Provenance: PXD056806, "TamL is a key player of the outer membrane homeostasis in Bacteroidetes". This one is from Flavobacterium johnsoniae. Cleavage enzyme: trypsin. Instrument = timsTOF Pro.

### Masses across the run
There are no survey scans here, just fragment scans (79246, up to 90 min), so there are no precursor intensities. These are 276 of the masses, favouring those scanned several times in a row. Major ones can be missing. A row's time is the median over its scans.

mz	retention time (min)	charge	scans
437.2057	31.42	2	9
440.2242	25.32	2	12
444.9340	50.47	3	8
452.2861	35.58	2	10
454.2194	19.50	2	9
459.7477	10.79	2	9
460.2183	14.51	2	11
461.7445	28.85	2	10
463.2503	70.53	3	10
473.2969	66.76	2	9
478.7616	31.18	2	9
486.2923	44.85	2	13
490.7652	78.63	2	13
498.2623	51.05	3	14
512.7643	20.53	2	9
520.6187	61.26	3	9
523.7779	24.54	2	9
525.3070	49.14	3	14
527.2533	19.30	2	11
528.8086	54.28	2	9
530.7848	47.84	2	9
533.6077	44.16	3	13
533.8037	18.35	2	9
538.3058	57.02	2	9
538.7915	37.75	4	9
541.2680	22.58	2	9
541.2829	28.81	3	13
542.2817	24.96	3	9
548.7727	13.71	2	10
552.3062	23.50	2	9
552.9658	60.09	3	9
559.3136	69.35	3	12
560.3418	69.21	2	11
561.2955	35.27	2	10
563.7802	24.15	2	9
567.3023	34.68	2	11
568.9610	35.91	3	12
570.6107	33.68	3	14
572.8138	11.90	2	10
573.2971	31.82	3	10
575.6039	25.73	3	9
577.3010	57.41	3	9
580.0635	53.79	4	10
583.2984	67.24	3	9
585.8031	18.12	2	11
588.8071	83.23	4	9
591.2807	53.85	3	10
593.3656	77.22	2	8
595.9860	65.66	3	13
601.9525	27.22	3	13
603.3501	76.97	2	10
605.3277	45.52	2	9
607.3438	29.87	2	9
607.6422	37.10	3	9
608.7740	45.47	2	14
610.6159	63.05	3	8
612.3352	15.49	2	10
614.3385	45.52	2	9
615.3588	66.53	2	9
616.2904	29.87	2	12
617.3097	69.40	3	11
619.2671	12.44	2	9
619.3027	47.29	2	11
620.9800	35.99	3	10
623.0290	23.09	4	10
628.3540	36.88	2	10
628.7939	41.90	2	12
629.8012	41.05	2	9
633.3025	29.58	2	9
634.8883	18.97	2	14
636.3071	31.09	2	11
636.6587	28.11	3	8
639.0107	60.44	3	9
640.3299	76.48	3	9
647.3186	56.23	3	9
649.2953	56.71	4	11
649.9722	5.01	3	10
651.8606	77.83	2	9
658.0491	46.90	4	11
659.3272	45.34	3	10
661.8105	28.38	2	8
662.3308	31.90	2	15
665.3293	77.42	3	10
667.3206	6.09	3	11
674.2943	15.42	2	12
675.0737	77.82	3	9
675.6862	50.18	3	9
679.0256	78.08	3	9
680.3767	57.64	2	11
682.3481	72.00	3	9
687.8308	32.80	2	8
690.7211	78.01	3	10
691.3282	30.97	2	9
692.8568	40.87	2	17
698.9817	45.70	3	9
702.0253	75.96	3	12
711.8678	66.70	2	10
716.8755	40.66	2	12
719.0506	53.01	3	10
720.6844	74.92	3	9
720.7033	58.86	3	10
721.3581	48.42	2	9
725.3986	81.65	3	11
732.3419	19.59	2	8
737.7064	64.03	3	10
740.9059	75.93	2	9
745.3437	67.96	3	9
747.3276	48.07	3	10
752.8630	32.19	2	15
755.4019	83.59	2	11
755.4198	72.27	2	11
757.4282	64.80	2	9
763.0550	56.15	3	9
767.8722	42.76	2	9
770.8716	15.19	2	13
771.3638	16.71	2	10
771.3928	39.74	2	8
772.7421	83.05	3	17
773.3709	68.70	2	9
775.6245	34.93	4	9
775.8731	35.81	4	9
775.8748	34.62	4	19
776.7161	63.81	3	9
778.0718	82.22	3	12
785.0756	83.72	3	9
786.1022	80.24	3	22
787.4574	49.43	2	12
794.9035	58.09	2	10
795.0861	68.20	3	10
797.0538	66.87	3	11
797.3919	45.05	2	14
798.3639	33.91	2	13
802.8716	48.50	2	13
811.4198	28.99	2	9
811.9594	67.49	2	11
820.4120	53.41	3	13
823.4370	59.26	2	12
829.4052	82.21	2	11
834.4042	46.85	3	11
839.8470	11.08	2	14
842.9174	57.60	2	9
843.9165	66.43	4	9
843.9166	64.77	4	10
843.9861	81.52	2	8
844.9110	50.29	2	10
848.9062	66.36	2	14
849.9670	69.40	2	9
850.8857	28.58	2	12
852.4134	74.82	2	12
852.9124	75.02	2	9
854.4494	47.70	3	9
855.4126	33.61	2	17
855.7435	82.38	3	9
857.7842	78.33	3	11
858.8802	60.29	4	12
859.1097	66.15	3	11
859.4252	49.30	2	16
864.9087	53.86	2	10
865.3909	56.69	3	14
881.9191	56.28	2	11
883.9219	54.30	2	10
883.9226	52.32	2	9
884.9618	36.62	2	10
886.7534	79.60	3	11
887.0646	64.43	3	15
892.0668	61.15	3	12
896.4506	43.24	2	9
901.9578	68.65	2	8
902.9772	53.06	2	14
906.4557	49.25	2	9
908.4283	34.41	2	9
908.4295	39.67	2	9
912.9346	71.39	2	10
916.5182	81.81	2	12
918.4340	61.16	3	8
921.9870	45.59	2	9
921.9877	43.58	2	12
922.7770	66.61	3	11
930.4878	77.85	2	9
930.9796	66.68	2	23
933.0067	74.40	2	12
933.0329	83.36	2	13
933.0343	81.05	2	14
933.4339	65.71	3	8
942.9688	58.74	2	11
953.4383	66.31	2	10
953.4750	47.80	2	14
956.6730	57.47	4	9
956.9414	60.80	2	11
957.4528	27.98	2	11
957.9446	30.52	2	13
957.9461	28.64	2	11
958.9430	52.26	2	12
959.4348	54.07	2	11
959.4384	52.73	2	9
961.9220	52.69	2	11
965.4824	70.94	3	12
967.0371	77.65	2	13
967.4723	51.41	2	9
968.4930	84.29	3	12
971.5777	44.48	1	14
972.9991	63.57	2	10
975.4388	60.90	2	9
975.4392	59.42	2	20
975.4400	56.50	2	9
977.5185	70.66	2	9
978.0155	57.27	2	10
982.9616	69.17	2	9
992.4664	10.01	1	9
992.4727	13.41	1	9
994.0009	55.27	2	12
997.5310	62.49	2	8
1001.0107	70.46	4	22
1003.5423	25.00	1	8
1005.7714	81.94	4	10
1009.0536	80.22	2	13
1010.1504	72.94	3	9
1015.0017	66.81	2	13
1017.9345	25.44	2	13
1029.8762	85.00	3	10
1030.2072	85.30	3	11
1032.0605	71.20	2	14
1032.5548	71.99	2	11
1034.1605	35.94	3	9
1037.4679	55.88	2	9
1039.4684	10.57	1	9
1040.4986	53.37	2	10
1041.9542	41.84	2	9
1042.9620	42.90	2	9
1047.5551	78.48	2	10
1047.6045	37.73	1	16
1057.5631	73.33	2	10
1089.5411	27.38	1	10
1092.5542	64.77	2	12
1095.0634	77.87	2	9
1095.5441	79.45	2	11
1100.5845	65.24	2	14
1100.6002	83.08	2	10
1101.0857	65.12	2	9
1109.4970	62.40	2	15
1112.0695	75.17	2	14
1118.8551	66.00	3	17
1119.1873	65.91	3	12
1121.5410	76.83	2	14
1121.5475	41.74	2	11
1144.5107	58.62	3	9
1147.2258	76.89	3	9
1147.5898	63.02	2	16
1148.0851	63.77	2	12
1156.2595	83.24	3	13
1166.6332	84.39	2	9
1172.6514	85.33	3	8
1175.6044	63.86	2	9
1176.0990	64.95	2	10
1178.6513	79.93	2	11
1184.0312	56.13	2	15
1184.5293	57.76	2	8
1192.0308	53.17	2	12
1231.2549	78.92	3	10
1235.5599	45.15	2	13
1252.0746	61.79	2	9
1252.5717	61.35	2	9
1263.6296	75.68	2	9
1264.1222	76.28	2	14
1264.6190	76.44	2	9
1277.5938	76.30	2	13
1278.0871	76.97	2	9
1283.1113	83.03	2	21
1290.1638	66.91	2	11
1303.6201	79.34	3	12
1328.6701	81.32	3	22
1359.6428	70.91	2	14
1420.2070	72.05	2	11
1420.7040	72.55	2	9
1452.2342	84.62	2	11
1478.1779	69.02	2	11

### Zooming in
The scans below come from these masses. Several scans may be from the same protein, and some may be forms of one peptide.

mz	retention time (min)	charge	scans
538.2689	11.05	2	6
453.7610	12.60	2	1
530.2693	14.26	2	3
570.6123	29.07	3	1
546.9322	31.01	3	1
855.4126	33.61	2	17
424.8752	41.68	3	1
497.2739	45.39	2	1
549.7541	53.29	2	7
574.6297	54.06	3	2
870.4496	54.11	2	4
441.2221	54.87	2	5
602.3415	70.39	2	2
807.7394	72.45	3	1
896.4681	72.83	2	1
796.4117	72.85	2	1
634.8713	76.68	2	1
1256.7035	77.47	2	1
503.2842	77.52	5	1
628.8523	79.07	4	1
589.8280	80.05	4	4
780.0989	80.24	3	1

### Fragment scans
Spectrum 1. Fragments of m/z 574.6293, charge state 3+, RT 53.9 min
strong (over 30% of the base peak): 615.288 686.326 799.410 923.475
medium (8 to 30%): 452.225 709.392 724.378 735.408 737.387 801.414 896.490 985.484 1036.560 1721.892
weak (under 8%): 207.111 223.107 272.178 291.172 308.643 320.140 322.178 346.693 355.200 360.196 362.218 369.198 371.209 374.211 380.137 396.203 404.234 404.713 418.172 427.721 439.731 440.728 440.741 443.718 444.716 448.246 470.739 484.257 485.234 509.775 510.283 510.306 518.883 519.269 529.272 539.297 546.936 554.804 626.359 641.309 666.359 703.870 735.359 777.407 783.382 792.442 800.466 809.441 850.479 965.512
Match: QKIGE[-18.0106]QAWIAYYNR, 35%
Explained peaks: b7-H2O²⁺ = 360.20; b7²⁺ = 369.20; int(AWI) = 371.21; y3 = 452.23; b9-H2O²⁺ = 509.78; y4 = 615.29; b6 = 666.36; y5 = 686.33; b7 = 737.39; y6 = 799.41; b8 = 923.48; y7 = 985.48; b9 = 1036.56

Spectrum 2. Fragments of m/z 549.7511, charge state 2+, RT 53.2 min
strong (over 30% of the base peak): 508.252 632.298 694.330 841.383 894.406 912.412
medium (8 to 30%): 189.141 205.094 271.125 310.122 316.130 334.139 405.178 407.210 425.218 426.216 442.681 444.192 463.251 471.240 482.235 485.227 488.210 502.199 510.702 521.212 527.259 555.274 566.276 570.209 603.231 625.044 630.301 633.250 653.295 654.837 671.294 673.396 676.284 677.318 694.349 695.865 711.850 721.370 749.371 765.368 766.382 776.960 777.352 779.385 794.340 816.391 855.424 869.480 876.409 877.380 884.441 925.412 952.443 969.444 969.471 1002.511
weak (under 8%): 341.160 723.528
Match: GFEAWT[-18.0106]SYR, 60%; alternatively GFEAWTS[-18.0106]YR, 25%
Explained peaks, taking the likeliest candidate: b2 = 205.09; b3-H2O = 316.13; b3 = 334.14; int(AWT[-18.0106]) = 341.16; b4 = 405.18; y3-H2O = 407.21; y3 = 425.22; y4 = 508.25; y5 = 694.33; y6 = 765.37; y7-H2O = 876.41; y7-NH3 = 877.38; y7 = 894.41

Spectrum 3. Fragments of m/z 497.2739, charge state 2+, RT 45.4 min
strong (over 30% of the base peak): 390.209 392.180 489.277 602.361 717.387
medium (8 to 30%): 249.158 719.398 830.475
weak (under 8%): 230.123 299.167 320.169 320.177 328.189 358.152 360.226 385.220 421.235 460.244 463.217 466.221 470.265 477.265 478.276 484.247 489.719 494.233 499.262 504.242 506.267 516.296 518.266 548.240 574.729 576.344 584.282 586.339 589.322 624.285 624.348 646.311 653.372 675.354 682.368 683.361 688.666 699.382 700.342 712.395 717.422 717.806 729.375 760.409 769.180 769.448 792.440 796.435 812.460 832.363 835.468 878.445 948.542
Match: YLDLVASGR, 90%; alternatively YIDLVASGR, 10%
Explained peaks, taking the likeliest candidate: a2 = 249.16; int(DLV) = 328.19; y4 = 390.21; b3 = 392.18; y5 = 489.28; y6 = 602.36; y7-H2O = 699.38; y7 = 717.39; y8-H2O = 812.46; y8 = 830.48

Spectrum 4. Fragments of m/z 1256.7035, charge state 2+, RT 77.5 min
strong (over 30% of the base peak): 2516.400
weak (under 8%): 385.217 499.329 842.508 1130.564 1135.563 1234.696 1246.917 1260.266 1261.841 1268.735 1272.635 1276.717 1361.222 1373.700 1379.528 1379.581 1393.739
Match: RLDFPVLAAPAVTFGDITEVPKR, 60%
Explained peaks: b3 = 385.22; y4 = 499.33; y7 = 842.51

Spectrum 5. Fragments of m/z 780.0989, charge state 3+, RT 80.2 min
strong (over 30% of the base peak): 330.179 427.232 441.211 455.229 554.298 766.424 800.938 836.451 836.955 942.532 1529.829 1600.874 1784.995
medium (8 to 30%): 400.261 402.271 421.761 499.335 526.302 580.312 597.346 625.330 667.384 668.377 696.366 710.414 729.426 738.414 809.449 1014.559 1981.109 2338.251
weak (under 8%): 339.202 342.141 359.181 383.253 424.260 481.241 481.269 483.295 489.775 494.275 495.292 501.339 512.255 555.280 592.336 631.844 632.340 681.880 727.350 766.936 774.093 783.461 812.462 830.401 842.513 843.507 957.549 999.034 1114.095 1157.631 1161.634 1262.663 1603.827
Match: LD[-18.0106]FPVLAAPAVTFGDITEVPKR, 85%
Explained peaks: a3 = 330.18; int(APAV) = 339.20; y3 = 400.26; y7²⁺ = 421.76; a4 = 427.23; int(D[-18.0106]FPV) = 441.21; b4 = 455.23; y4 = 499.34; a5 = 526.30; b5 = 554.30; y11²⁺ = 631.84; y11²⁺ iso1 = 632.34; b6 = 667.38; y6 = 729.43; b7 = 738.41; parent-H2O³⁺ = 774.09; y15²⁺ = 800.94; b8 = 809.45; y16²⁺ = 836.45; y16²⁺ iso1 = 836.96; y7 = 842.51; y18²⁺ = 942.53; y8 = 957.55; y9 = 1014.56; y10 = 1161.63; y11 = 1262.66; y14 = 1529.83; y15 = 1600.87; y17 = 1785.00; y19 = 1981.11

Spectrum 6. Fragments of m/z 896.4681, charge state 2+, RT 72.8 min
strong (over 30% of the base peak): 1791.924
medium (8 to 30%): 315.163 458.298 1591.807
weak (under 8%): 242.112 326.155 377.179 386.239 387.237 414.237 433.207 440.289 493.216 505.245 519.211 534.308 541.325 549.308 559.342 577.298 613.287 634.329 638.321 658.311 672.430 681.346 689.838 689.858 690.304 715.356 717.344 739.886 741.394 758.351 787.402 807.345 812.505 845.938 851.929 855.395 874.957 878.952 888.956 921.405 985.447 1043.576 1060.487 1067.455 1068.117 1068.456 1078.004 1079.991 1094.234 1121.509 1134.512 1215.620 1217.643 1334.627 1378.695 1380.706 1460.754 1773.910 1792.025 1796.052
Match: TVNVYGDFSHLTPTIK, 99%
Explained peaks: b3 = 315.16; int(NVY) = 377.18; a4 = 386.24; b4 = 414.24; y4-H2O = 440.29; y4 = 458.30; y5-H2O = 541.33; y5 = 559.34; b5 = 577.30; b6 = 634.33; y6 = 672.43; y12-NH3²⁺ = 681.35; y12²⁺ = 689.86; b14-NH3²⁺ = 758.35; y14-H2O²⁺ = 787.40; y15²⁺ = 845.94; y9 = 1043.58; y11 = 1215.62; b12 = 1334.63; y12 = 1378.70; y13-NH3 = 1460.75; y14 = 1591.81; parent = 1791.92

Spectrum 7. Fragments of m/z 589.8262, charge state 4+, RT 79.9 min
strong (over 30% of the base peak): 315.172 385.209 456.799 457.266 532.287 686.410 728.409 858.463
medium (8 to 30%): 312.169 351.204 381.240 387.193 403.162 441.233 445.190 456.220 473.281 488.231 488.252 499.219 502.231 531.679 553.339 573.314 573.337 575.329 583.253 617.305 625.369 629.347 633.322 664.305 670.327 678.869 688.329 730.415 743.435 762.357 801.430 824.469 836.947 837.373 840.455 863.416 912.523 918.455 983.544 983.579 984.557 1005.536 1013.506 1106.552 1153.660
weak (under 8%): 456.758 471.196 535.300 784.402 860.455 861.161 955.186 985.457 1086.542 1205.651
Match: RLDFPVLAAPAVTFGDITEVPK, 99%
Explained peaks: b5²⁺ = 315.17; b4 = 532.29; y5 = 573.31; b5 = 629.35; y13-NH3²⁺ = 678.87; y6 = 686.41; b6 = 728.41; y7-NH3 = 784.40; y7 = 801.43; b7-NH3 = 824.47; y8-H2O = 840.46; y8 = 858.46; b8 = 912.52; b9 = 983.58; y9 = 1005.54; y10 = 1106.55; y11 = 1205.65

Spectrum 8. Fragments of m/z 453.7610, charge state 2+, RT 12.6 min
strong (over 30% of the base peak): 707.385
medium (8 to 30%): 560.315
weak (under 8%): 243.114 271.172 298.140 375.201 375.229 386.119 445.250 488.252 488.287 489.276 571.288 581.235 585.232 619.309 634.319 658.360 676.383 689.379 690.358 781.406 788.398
Match: AKFANSLR, 99%
Explained peaks: y2-NH3 = 271.17; y3 = 375.23; parent-NH3²⁺ = 445.25; y4 = 489.28; y5 = 560.32; b6 = 619.31; y6-H2O = 689.38; y6-NH3 = 690.36; y6 = 707.39

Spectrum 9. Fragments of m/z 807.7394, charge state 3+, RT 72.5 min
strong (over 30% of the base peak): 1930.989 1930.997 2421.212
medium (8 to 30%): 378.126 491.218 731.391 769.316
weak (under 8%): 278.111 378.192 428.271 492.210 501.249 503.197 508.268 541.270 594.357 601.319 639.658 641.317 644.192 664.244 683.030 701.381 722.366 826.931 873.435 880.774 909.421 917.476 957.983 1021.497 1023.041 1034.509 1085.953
Match: DDFLPANTFVNKMNALSDPRR, 60%
Explained peaks: b3 = 378.13; y3 = 428.27; b4 = 491.22; y15-NH3²⁺ = 873.44; y16²⁺ = 917.48; y17 = 1930.99

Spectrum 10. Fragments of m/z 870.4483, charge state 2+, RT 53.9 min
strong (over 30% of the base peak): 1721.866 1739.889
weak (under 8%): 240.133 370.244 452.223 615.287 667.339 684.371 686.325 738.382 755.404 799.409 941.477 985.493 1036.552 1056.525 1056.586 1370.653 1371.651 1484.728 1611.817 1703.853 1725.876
Match: QKIGEQAWIAYYNR, 99%
Explained peaks: b2-NH3 = 240.13; b3 = 370.24; y3 = 452.22; y4 = 615.29; b6-NH3 = 667.34; b6 = 684.37; y5 = 686.33; b7-NH3 = 738.38; b7 = 755.40; y6 = 799.41; b8 = 941.48; y7 = 985.49; b9-H2O = 1036.55; y8 = 1056.53; y11 = 1370.65; y13 = 1611.82; parent = 1739.89

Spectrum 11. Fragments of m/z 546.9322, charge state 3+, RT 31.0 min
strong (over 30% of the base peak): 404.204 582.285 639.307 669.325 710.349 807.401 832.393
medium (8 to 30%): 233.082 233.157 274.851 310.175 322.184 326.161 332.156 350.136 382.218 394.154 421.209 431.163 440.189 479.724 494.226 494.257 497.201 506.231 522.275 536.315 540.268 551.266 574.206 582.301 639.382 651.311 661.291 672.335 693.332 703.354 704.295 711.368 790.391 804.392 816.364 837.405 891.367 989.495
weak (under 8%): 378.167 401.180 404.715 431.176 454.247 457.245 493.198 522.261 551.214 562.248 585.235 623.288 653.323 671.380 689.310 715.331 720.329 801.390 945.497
Match: KYFTEYPAGSGQYK, 90%
Explained peaks: y2 = 310.18; b5-H2O²⁺ = 326.16; int(FTE) = 378.17; y8²⁺ = 404.20; y3-NH3 = 421.21; b4-H2O = 522.28; y5 = 582.29; y6 = 639.31; b5-H2O = 651.31; b5 = 669.33; y7-NH3 = 693.33; y7 = 710.35; a6 = 804.39; y8 = 807.40; b6 = 832.39

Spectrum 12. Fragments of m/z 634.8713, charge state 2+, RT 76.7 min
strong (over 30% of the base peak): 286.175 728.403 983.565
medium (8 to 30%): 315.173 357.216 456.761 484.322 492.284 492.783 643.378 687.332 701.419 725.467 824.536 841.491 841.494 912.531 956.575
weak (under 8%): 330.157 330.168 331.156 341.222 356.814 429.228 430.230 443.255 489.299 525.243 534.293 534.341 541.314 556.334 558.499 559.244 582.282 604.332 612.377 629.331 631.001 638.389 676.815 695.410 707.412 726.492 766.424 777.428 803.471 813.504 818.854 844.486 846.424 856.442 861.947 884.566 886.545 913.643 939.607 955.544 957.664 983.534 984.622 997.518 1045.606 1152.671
Relative to scan 7, this peptide measures about 1087.55 Da lighter. Shared peaks include scan 7's b6, b8 and b9.
Match: RLDFPVLAAPAV, 80%
Explained peaks: y3 = 286.18; y4 = 357.22; b8²⁺ = 456.76; b9²⁺ = 492.28; b5 = 629.33; b6 = 728.40; b7 = 841.49; b8 = 912.53; b9 = 983.57

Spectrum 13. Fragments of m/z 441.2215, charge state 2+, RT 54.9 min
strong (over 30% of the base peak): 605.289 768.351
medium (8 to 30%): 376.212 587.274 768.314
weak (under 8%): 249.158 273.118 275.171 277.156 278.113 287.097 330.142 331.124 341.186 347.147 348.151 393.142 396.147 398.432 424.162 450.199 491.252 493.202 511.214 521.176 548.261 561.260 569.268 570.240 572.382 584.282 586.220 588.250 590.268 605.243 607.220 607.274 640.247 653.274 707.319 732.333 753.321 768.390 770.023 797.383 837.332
Match: IYGGDTQK, 99%
Explained peaks: a2 = 249.16; y2 = 275.17; b2 = 277.16; int(YGG) = 278.11; int(GGDT) = 331.12; y3 = 376.21; int(YGGD) = 393.14; y4 = 491.25; y5 = 548.26; y6-H2O = 587.27; y6 = 605.29; b6 = 607.27; y7 = 768.35

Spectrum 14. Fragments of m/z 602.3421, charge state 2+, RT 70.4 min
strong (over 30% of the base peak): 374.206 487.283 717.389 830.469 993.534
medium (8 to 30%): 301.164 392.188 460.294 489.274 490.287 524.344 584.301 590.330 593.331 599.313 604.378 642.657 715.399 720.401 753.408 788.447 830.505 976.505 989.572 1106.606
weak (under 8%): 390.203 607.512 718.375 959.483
Relative to scan 3, the neutral mass is about 210.14 Da heavier. The peaks in common include that scan's y4, y5, y7 and y8.
Match: PLYLDLVASGR, 90%; alternatively PLYIDLVASGR, 10%
Explained peaks, taking the likeliest candidate: y3-H2O = 301.16; b3 = 374.21; y4 = 390.20; b4 = 487.28; y5 = 489.27; b5-H2O = 584.30; parent-H2O²⁺ = 593.33; b6 = 715.40; y7 = 717.39; y8 = 830.47; y9-NH3 = 976.51; y9 = 993.53; y10 = 1106.61

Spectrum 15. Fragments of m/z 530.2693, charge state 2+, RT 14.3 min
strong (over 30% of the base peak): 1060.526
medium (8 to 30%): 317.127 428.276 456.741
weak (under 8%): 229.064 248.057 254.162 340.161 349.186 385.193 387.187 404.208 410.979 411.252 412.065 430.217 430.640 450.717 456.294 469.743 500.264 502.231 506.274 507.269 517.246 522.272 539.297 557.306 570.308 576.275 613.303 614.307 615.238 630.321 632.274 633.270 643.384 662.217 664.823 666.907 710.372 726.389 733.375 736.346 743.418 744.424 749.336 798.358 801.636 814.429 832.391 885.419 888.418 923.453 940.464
Match: MNALSDPRR, 99%
Explained peaks: b2-NH3 = 229.06; b3 = 317.13; int(ALSD) = 387.19; y3-NH3 = 411.25; y3 = 428.28; b4 = 430.22; b5 = 517.25; y5-NH3 = 613.30; b6-NH3 = 615.24; y5 = 630.32; b6 = 632.27; y6-NH3 = 726.39; y6 = 743.42; b8 = 885.42

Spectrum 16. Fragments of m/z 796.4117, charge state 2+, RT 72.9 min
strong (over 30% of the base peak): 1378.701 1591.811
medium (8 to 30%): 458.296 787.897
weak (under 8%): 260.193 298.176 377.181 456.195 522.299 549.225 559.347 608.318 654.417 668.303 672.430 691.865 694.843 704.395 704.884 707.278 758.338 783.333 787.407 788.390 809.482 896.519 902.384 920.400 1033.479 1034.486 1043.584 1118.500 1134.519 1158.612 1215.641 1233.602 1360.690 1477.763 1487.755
Compared with scan 6, this peptide measures about 200.11 Da lighter. The peaks in common include that scan's y4, y5, y6, y9, y11 and y12. Shifted by that mass: scan 6's b5 to 377.18 (b3 here), b12 to 1134.52 (b10 here).
Match: NVYGDFSHLTPTIK, 99%
Explained peaks: y2 = 260.19; b3 = 377.18; y4 = 458.30; y9²⁺ = 522.30; b5 = 549.23; y5 = 559.35; y11²⁺ = 608.32; y6-H2O = 654.42; y6 = 672.43; b7 = 783.33; parent-H2O²⁺ = 787.41; parent-NH3²⁺ = 787.90; y7 = 809.48; y8 = 896.52; b8-H2O = 902.38; b8 = 920.40; b9 = 1033.48; b9 iso1 = 1034.49; y9 = 1043.58; b10 = 1134.52; y10 = 1158.61; y11 = 1215.64; y12-H2O = 1360.69; y12 = 1378.70; y13 = 1477.76; parent = 1591.81

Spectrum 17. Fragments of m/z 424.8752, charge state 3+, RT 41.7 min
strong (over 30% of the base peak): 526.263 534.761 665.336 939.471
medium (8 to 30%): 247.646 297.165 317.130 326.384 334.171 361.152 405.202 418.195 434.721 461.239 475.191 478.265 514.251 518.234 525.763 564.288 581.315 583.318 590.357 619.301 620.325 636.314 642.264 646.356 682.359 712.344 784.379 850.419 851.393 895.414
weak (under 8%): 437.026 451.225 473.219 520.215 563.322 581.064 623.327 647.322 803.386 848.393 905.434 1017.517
Match: GFEAWTSYRR, 99%
Explained peaks: y3²⁺ = 247.65; y6²⁺ = 434.72; y7-H2O²⁺ = 461.24; y8-H2O²⁺ = 525.76; y8²⁺ = 534.76; y4-NH3 = 564.29; y4 = 581.32; y5-NH3 = 665.34; y5 = 682.36; y6-H2O = 850.42; y7 = 939.47

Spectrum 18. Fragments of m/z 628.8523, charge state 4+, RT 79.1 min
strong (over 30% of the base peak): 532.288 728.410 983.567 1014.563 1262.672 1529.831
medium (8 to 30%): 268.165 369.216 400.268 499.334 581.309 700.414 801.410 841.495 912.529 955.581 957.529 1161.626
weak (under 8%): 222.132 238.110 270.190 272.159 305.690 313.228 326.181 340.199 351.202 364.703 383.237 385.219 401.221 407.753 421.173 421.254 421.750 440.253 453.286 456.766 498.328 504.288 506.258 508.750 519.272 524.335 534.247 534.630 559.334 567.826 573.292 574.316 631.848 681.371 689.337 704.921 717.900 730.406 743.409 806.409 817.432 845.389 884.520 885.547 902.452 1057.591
Relative to scan 7, this peptide measures about 156.10 Da heavier. The peaks in common include scan 7's b4, b6, b8 and b9. Shifted by that mass: that scan's y7 to 957.53 (y8 here), y8 to 1014.56 (y9 here), y9 to 1161.63 (y10 here), y10 to 1262.67 (y11 here).
Match: RLDFPVLAAPAVTFGDITEVPKR, 99%
Explained peaks: int(PAV) = 268.17; b2 = 270.19; int(AVT) = 272.16; y5-H2O²⁺ = 305.69; b6²⁺ = 364.70; y3-NH3 = 383.24; b3 = 385.22; y3 = 400.27; int(TFGD) = 421.17; b7²⁺ = 421.25; b8²⁺ = 456.77; y4 = 499.33; b4 = 532.29; b11-NH3²⁺ = 567.83; y10²⁺ = 581.31; y11²⁺ = 631.85; y12²⁺ = 681.37; a6 = 700.41; b6 = 728.41; b7 = 841.50; b8 = 912.53; y8 = 957.53; b9 = 983.57; y9 = 1014.56; y10 = 1161.63; y11 = 1262.67; y14 = 1529.83

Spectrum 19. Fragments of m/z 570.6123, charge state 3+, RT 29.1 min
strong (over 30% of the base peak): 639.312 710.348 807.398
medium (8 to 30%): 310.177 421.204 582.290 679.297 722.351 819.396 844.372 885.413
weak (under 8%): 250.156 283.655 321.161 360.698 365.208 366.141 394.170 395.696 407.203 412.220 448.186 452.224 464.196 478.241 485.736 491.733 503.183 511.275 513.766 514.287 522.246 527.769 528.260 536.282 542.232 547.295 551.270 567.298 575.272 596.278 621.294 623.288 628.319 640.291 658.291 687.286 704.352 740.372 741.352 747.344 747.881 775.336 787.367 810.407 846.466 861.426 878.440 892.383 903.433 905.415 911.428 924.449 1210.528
Compared with scan 11, this peptide measures about 71.04 Da heavier. Recurring here: scan 11's y2, y5, y6, y7 and y8. Moved by the same mass: scan 11's b6 to 903.43 (b7 here).
Match: AKYFTEYPAGSGQYK, 90%
Explained peaks: y2 = 310.18; y9²⁺ = 485.74; y5 = 582.29; y6 = 639.31; y7 = 710.35; b6-H2O = 722.35; y8 = 807.40; b7-H2O = 885.41; b7 = 903.43

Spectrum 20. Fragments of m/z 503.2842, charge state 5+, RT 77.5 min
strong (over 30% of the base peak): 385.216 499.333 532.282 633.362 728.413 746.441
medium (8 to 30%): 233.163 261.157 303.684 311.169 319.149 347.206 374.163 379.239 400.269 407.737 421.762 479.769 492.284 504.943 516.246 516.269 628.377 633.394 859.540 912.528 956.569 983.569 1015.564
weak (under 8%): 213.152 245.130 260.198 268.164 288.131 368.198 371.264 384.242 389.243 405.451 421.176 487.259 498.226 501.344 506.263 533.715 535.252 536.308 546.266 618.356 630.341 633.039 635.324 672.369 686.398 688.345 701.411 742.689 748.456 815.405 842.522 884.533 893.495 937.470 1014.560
Same neutral mass as scan 18, in a different charge state, but 2 min earlier. Shared peaks include scan 18's b3, b4, b6, b8, b9, y3, y4 and y9.
Match: RLDFPVLAAPAVTFGDITEVPKR, 90%
Explained peaks: int(FP) = 245.13; int(PAV) = 268.16; int(AAPA) = 311.17; b3-NH3 = 368.20; b3 = 385.22; y3 = 400.27; y7²⁺ = 421.76; b9²⁺ = 492.28; y4 = 499.33; b4 = 532.28; y5 = 628.38; y12-H2O²⁺ = 672.37; b6 = 728.41; y7 = 842.52; a8 = 884.53; b8 = 912.53; b9 = 983.57; y9 = 1014.56

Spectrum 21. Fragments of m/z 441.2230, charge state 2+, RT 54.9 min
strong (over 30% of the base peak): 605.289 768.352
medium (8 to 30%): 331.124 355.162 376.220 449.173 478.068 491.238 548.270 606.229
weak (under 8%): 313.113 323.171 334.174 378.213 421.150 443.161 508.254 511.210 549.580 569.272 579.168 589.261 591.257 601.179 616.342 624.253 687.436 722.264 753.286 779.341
Same precursor as scan 13 and at about the same time. Shared peaks include that scan's y3, y5, y6 and y7.
Match: IYGGDTQK, 99%
Explained peaks: int(GGDT) = 331.12; b3 = 334.17; y3 = 376.22; y4 = 491.24; y5 = 548.27; b6-H2O = 589.26; y6 = 605.29; y7 = 768.35

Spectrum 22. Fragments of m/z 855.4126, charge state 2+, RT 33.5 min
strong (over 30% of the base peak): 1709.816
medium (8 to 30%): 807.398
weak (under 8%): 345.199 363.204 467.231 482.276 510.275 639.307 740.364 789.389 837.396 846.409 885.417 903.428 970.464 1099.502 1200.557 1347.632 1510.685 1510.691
The same neutral mass as scan 19, at another charge, but 4 min later. Shared peaks include scan 19's b7, y6 and y8.
Match: AKYFTEYPAGSGQYK, 99%
Explained peaks: b3-H2O = 345.20; b3 = 363.20; a4 = 482.28; b4 = 510.28; y6 = 639.31; b6 = 740.36; y8-H2O = 789.39; y8 = 807.40; parent-H2O²⁺ = 846.41; b7-H2O = 885.42; b7 = 903.43; y9 = 970.46; y10 = 1099.50; y11 = 1200.56; y12 = 1347.63; y13 = 1510.69; parent = 1709.82

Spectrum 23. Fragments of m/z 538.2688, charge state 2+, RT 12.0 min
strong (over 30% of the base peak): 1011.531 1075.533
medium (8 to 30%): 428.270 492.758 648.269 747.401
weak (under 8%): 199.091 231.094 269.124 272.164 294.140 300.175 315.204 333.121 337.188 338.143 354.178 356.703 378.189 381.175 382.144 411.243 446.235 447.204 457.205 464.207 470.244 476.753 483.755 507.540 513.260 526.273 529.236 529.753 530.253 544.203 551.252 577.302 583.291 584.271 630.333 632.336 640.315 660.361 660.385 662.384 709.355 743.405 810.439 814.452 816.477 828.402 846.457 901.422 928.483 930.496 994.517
Compared with scan 15, this peptide measures about 16.00 Da heavier. The peaks in common include scan 15's y3, y5 and y6. Shifted by that mass: scan 15's b3 to 333.12, b6 to 648.27, b8 to 901.42.
Match: M[+15.9949]NALSDPRR, 90%
Explained peaks: b3-CH4SO = 269.12; b3 = 333.12; y3-NH3 = 411.24; y3 = 428.27; y4-NH3 = 526.27; parent-NH3²⁺ = 529.75; y5 = 630.33; b6 = 648.27; y6 = 743.41; y7 = 814.45; b8 = 901.42; y8 = 928.48; parent = 1075.53

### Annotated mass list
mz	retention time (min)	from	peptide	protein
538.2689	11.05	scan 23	M[+15.9949]NALSDPRR	RagB/SusD domain protein (A5FMX2)
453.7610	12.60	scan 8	AKFANSLR	RagB/SusD domain protein (A5FMX2)
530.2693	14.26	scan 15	MNALSDPRR	RagB/SusD domain protein (A5FMX2)
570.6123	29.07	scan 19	AKYFTEYPAGSGQYK	RagB/SusD domain protein (A5FMX2)
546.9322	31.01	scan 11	KYFTEYPAGSGQYK	RagB/SusD domain protein (A5FMX2)
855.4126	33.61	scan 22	AKYFTEYPAGSGQYK	RagB/SusD domain protein (A5FMX2)
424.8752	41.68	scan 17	GFEAWTSYRR	RagB/SusD domain protein (A5FMX2)
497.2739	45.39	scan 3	YLDLVASGR	RagB/SusD domain protein (A5FMX2)
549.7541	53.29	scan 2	GFEAWT[-18.0106]SYR (site uncertain)	RagB/SusD domain protein (A5FMX2)
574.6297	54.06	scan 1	QKIGE[-18.0106]QAWIAYYNR (only a guess)	RagB/SusD domain protein (A5FMX2), if the peptide is right
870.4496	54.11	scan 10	QKIGEQAWIAYYNR	RagB/SusD domain protein (A5FMX2)
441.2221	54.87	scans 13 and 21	IYGGDTQK	RagB/SusD domain protein (A5FMX2)
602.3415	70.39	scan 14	PLYLDLVASGR	RagB/SusD domain protein (A5FMX2)
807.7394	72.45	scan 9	DDFLPANTFVNKMNALSDPRR (uncertain)	RagB/SusD domain protein (A5FMX2), if the peptide is right
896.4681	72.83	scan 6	TVNVYGDFSHLTPTIK	RagB/SusD domain protein (A5FMX2)
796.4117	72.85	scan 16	NVYGDFSHLTPTIK	RagB/SusD domain protein (A5FMX2)
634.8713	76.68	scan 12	RLDFPVLAAPAV (uncertain)	RagB/SusD domain protein (A5FMX2), if the peptide is right
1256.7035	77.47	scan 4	RLDFPVLAAPAVTFGDITEVPKR (uncertain)	RagB/SusD domain protein (A5FMX2), if the peptide is right
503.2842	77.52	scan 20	RLDFPVLAAPAVTFGDITEVPKR	RagB/SusD domain protein (A5FMX2)
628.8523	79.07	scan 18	RLDFPVLAAPAVTFGDITEVPKR	RagB/SusD domain protein (A5FMX2)
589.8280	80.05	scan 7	RLDFPVLAAPAVTFGDITEVPK	RagB/SusD domain protein (A5FMX2)
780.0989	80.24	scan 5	LD[-18.0106]FPVLAAPAVTFGDITEVPKR	RagB/SusD domain protein (A5FMX2)

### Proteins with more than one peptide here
- Scans 2, 3, 5, 6, 7, 8, 10, 11, 13, 14, 15, 16, 17, 18, 19, 20, 21, 22 and 23: 15 peptides of RagB/SusD domain protein (Fjoh_0404, A5FMX2). These scans cover residues 202-209, 211-218, 266-276, 289-312, 318-333 and 407-452 of its 488 residues. Scans 1, 4, 9 and 12 may belong here too.